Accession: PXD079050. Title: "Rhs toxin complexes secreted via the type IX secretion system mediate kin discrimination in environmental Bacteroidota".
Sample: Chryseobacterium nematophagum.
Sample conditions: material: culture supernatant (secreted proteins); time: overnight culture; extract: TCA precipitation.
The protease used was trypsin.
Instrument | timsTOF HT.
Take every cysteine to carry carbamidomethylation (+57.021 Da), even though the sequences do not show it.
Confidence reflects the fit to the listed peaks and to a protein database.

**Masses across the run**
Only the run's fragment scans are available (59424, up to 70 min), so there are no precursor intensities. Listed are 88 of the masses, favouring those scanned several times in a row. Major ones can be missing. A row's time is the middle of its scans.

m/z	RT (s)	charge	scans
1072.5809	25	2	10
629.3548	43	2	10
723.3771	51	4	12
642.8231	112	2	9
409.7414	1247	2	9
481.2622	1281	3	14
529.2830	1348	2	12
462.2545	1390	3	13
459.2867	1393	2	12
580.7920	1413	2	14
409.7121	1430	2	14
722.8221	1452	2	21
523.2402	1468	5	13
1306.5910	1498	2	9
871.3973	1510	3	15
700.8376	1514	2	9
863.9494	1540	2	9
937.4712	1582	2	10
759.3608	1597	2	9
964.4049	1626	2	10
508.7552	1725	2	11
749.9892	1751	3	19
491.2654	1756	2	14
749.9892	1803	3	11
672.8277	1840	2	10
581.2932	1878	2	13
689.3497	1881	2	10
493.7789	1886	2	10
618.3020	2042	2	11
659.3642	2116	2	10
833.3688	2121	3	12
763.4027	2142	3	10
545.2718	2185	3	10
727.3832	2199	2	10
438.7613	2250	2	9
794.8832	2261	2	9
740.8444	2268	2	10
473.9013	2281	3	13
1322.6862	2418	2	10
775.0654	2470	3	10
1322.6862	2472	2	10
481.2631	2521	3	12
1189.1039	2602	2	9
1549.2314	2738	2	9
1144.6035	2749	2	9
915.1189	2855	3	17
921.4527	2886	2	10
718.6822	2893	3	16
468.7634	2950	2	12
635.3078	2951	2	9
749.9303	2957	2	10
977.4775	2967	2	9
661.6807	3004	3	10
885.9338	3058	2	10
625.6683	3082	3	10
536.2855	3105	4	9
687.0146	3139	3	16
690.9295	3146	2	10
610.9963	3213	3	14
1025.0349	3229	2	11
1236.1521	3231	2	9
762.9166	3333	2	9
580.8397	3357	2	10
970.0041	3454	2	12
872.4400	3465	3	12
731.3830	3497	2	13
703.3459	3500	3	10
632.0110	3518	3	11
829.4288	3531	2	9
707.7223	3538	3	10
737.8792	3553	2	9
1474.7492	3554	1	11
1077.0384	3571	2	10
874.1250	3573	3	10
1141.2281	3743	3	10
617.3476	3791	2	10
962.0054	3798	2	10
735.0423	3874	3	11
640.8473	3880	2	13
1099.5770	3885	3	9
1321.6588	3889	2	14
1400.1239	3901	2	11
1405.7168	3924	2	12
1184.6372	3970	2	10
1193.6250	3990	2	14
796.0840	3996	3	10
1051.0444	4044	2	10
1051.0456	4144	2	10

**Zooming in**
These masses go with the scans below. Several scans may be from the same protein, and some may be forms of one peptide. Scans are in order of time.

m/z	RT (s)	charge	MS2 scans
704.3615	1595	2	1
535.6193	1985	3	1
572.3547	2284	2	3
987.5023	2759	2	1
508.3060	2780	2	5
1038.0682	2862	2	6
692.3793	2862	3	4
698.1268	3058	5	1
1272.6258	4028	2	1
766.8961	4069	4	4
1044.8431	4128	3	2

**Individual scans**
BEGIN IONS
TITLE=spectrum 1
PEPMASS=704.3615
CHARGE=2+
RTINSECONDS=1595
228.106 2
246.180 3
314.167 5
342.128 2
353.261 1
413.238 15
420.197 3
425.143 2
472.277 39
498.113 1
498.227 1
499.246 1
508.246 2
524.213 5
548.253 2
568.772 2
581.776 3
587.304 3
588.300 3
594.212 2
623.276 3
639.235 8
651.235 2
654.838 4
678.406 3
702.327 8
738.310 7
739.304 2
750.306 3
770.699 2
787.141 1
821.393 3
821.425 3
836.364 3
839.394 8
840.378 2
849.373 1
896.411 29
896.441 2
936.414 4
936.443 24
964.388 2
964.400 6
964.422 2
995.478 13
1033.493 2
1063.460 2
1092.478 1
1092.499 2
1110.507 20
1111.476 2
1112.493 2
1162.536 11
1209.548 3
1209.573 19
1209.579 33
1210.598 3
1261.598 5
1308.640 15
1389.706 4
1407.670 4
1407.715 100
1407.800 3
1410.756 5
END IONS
Labelled peaks:
mz,ion
995.478,y9
498.227,y9^2
1110.507,y10 +D
1209.548,y11 +V
1308.640,y12 +V
413.238,b4
1261.598,b12
587.304,y6-H2O
588.300,y6-NH3
1092.478,y10-H2O
Leading candidate: VVVDMQMDSKGAK
ID confidence: possible, 50%
Protein: Multifunctional fusion protein (secD, A0A3M7TGW5), if the peptide is right

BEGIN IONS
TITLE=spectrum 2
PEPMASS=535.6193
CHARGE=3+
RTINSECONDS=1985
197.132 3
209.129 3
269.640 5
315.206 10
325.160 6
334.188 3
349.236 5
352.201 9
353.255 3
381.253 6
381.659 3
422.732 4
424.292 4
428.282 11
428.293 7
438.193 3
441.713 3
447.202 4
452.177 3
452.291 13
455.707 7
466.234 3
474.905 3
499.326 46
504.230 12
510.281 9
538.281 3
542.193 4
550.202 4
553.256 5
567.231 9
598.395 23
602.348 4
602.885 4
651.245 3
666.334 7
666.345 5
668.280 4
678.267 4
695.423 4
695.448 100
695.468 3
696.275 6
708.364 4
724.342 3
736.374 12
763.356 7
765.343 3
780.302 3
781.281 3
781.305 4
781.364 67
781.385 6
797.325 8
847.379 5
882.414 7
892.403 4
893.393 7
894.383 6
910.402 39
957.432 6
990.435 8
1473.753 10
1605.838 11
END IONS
Labelled peaks: nothing assigned
Leading candidate: not identified

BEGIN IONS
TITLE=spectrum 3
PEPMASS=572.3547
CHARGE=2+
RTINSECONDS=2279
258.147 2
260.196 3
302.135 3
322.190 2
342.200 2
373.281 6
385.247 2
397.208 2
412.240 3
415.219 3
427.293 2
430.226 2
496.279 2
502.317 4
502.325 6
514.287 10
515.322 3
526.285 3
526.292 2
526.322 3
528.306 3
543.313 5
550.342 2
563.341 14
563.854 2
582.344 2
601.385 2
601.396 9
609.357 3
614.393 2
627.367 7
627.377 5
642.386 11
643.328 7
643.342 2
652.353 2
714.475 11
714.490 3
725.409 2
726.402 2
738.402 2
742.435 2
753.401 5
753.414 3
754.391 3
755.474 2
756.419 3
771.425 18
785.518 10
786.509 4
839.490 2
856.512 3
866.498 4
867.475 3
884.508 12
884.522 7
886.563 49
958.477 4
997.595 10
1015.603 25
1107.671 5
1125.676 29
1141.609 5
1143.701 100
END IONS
Labelled peaks:
mz,ion
260.196,y2 +IK
373.281,y3 +L
601.396,y5 +LD
714.475,y6 +L
1015.603,y9 +VDS
430.226,b4
543.313,b5 +L
771.425,b7 +LD
884.508,b8 +L
997.595,b9 +I
526.285,b5-NH3
753.414,b7-H2O
754.391,b7-NH3
866.498,b8-H2O
867.475,b8-NH3
515.322,a5
856.512,a8
563.341,prec-H2O^2
1143.701,prec
302.135,int(VDS)
342.200,int(LLD)
415.219,int(VDSL)
Leading candidate: KVDSLLDLIK
ID confidence: confident, 99%
Protein: AraC family transcriptional regulator (D1631_13310, A0A3M7TKU8)

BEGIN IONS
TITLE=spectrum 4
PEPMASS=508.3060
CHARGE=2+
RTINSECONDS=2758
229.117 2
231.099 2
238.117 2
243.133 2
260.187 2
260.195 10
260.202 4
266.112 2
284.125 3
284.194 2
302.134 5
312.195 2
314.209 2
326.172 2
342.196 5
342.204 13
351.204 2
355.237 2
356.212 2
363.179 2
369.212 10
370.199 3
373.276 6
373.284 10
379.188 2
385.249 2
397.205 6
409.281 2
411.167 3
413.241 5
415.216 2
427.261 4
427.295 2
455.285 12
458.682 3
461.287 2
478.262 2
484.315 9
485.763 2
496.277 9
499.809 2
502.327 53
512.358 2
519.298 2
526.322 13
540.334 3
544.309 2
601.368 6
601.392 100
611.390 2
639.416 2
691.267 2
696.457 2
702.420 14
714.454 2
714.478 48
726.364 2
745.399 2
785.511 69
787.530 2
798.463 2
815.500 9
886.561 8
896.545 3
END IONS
Labelled peaks: nothing assigned
Leading candidate: no confident match

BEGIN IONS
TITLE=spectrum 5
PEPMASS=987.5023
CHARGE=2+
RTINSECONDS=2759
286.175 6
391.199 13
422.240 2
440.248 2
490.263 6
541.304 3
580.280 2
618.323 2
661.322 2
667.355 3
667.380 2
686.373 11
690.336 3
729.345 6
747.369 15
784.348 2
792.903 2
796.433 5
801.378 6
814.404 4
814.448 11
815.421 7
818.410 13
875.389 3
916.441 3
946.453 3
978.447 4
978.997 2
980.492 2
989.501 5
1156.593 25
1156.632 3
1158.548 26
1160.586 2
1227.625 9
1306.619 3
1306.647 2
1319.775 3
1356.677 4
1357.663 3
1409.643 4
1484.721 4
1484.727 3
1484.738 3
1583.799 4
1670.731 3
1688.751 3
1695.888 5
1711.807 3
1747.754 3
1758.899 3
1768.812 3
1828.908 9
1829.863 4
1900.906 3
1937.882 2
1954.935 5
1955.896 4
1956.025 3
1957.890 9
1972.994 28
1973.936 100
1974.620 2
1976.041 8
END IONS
Labelled peaks:
mz,ion
686.373,y6
815.421,y7 +E
946.453,y8 +M
1156.593,y10 +PI
1227.625,y11 +A
1356.677,y12 +E
1484.727,y13 +Q
1583.799,y14 +V
391.199,b3 +NYI
490.263,b4 +V
618.323,b5 +Q
747.369,b6 +E
818.410,b7 +A
729.345,b6-H2O
801.378,b7-NH3
978.997,prec-NH3^2
Leading candidate: NYIVQEAPIMEPELQ(deam)AK
ID confidence: probable, 95%
Protein: T9SS C-terminal target domain-containing protein (D1632_16740, A0A3M7L8S5)

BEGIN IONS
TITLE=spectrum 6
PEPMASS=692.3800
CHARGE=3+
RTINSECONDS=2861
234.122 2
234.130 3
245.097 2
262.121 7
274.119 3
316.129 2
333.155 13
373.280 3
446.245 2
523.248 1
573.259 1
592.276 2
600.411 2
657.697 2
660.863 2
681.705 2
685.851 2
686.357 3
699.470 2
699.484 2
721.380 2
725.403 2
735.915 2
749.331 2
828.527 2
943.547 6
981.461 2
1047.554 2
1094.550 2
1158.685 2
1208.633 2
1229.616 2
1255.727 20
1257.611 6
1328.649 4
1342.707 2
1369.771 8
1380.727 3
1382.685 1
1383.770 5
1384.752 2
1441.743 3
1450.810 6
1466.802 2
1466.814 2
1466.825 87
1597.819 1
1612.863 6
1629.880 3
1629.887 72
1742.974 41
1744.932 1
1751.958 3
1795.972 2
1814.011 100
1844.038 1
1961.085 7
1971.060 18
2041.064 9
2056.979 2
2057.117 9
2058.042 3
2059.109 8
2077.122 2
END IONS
Labelled peaks:
mz,ion
373.280,y3 +LLK
600.411,y5 +NI
699.470,y6 +V
828.527,y7 +E
943.547,y8 +D
1158.685,y10 +SK
1255.727,y11 +P
1369.771,y12 +N
1466.825,y13 +P
1629.887,y14 +Y
1742.974,y15 +I
1814.011,y16 +A
1961.085,y17 +F
262.121,b2 +NF
333.155,b3 +A
446.245,b4 +I
725.403,y13-NH3^2
1612.863,y14-NH3
316.129,b3-NH3
592.276,b5-NH3
1229.616,b11-H2O
234.122,a2
Leading candidate: NFAIYPNPSKDEVNILLK
ID confidence: confident, 99%
Protein: T9SS C-terminal target domain-containing protein (D1632_16740, A0A3M7L8S5)

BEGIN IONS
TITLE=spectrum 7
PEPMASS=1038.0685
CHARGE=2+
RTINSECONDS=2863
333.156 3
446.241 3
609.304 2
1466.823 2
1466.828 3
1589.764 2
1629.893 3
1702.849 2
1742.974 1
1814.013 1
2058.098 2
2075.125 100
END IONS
The same neutral mass as scan 6, at another charge and at about the same time. The peaks in common include that scan's b3, b4, y13, y14, y15 and y16.
Labelled peaks:
mz,ion
1466.823,y13
1629.893,y14 +Y
1742.974,y15 +I
1814.013,y16 +A
333.156,b3 +NFA
446.241,b4 +I
609.304,b5 +Y
1589.764,b14
1702.849,b15 +I
2075.125,prec
Leading candidate: NFAIYPNPSKDEVNILLK
ID confidence: probable, 90%
Protein: T9SS C-terminal target domain-containing protein (D1632_16740, A0A3M7L8S5)

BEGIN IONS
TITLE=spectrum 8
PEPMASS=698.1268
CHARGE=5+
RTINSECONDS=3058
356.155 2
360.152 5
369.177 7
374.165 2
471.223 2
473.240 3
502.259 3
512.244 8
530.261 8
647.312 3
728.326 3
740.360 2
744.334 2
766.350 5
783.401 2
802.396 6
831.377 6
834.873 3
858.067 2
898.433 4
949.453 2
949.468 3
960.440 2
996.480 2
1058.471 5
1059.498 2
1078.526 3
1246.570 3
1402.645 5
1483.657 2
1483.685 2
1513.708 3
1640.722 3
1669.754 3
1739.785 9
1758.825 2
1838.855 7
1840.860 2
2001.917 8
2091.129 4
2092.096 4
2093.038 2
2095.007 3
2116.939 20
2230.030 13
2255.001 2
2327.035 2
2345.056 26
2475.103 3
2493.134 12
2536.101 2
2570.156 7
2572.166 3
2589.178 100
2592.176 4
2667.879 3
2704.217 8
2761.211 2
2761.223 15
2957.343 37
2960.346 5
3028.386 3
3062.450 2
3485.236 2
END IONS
Labelled peaks:
mz,ion
802.396,y7
949.468,y8 +F
1402.645,y12
766.350,y13^2 +E
834.873,y14^2 +H
1739.785,y15 +A
1838.855,y16 +V
2001.917,y17 +Y
2116.939,y18 +D
2230.030,y19 +I
2345.056,y20 +D
1246.570,y21^2 +F
831.377,y21^3
2589.178,y22 +P
2704.217,y23 +D
2761.223,y24 +G
2957.343,y26 +PV
3028.386,y27 +A
530.261,b7
783.401,b10 +PVG
898.433,b11 +D
2327.035,y20-H2O
2475.103,y21-NH3
2572.166,y22-NH3
512.244,b7-H2O
2255.001,b23-H2O
369.177,int(PVGD)
473.240,int(PFDI)
Leading candidate: GVTGSGAPVGDPFDIDYVAHEMGHQFGANHTFR
ID confidence: confident, 99%
Protein: T9SS C-terminal target domain-containing protein (D1632_16740, A0A3M7L8S5)

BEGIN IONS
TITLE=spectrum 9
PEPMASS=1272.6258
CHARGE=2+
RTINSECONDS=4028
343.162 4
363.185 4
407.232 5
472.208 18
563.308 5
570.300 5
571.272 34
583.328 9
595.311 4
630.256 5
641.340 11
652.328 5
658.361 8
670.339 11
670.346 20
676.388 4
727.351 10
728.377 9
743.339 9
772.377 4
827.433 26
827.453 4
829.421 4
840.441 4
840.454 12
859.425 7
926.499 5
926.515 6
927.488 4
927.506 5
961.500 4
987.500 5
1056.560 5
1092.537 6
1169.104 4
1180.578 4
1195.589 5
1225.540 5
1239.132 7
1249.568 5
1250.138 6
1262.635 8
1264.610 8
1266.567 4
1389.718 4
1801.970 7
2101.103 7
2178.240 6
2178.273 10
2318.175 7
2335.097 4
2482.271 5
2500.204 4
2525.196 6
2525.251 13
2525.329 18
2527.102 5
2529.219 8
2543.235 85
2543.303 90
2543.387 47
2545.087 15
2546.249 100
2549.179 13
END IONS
Labelled peaks:
mz,ion
407.232,y3 +M(ox)LK
570.300,y4 +Y
641.340,y5 +A
772.377,y6 +M
1249.568,y10
987.500,y17^2
343.162,b3 +DNI
472.208,b4 +E
571.272,b5 +V
670.339,b6 +V
727.351,b7 +G
840.441,b8 +I
1092.537,y19-H2O^2
652.328,b6-H2O
Leading candidate: DNIEVVGINDLINAEYMAYM(ox)LK
ID confidence: confident, 99%
Protein: Glyceraldehyde-3-phosphate dehydrogenase (gap, A0A3M7L5I1)

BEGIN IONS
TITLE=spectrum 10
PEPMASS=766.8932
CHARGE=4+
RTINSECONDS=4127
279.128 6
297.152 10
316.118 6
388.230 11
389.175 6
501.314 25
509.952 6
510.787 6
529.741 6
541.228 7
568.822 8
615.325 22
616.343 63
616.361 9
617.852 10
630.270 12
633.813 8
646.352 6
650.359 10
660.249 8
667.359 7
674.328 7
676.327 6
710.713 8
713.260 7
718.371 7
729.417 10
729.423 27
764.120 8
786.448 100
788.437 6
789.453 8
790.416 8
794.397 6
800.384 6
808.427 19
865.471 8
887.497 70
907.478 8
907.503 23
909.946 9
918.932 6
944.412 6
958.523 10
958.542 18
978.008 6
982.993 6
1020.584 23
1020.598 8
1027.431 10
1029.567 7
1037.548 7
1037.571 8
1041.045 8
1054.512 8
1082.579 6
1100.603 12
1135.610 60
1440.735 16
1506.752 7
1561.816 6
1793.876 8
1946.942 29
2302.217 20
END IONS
Labelled peaks: nothing assigned
Leading candidate: unassigned

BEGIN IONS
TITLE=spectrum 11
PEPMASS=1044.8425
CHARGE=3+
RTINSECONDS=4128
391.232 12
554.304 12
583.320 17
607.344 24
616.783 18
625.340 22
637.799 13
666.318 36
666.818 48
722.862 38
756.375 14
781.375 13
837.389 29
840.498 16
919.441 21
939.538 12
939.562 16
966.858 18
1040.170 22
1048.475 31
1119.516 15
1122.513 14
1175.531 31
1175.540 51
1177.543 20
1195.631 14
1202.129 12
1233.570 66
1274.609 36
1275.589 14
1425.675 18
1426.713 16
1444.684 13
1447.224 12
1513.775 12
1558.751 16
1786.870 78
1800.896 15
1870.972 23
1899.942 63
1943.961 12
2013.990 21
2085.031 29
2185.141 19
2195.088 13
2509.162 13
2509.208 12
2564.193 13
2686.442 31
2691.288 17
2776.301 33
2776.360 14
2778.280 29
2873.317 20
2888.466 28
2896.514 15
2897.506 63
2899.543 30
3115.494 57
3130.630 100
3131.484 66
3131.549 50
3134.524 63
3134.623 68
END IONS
Labelled peaks:
mz,ion
391.232,y3 +MLK
554.304,y4 +Y
625.340,y5 +A
756.375,y6 +M
919.441,y7 +Y
1048.475,y8 +E
1119.516,y9 +A
1233.570,y10 +N
1175.540,b10
1274.609,b11 +V
637.799,b11^2
666.318,b12^2 +G
1444.684,b13 +I
722.862,b13^2
1558.751,b14 +N
837.389,b15^2 +D
1786.870,b16 +L
1899.942,b17 +I
2013.990,b18 +N
2085.031,b19 +A
2873.317,b25
1426.713,b13-H2O
666.818,b12^2 13C
Leading candidate: AM(ox)TERDNIEVVGINDLINAEYMAYMLK
ID confidence: confident, 99%
Protein: Glyceraldehyde-3-phosphate dehydrogenase (gap, A0A3M7L5I1)

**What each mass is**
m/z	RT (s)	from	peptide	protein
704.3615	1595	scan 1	VVVDMQMDSKGAK (uncertain)	secD, if the peptide is right
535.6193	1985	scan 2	no label	-
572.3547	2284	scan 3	KVDSLLDLIK	AraC family transcriptional regulator (A0A3M7TKU8)
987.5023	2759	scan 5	NYIVQEAPIMEPELQ(deam)AK	T9SS C-terminal target domain-containing protein (A0A3M7L8S5)
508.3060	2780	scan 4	no label	-
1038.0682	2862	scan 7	NFAIYPNPSKDEVNILLK	T9SS C-terminal target domain-containing protein (A0A3M7L8S5)
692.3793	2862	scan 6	NFAIYPNPSKDEVNILLK	T9SS C-terminal target domain-containing protein (A0A3M7L8S5)
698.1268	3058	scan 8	GVTGSGAPVGDPFDIDYVAHEMGHQFGANHTFR	T9SS C-terminal target domain-containing protein (A0A3M7L8S5)
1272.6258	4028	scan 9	DNIEVVGINDLINAEYMAYM(ox)LK	gap
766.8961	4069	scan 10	no label	-
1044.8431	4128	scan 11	AM(ox)TERDNIEVVGINDLINAEYMAYMLK	gap

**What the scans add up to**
- Scans 5, 6, 7 and 8: 3 peptides of T9SS C-terminal target domain-containing protein (D1632_16740, A0A3M7L8S5). These scans cover residues 87-103, 317-349 and 656-673 of its 732 residues.
- Scans 9 and 11: 2 peptides of Glyceraldehyde-3-phosphate dehydrogenase (gap, A0A3M7L5I1). These scans cover residues 21-47 of its 334 residues.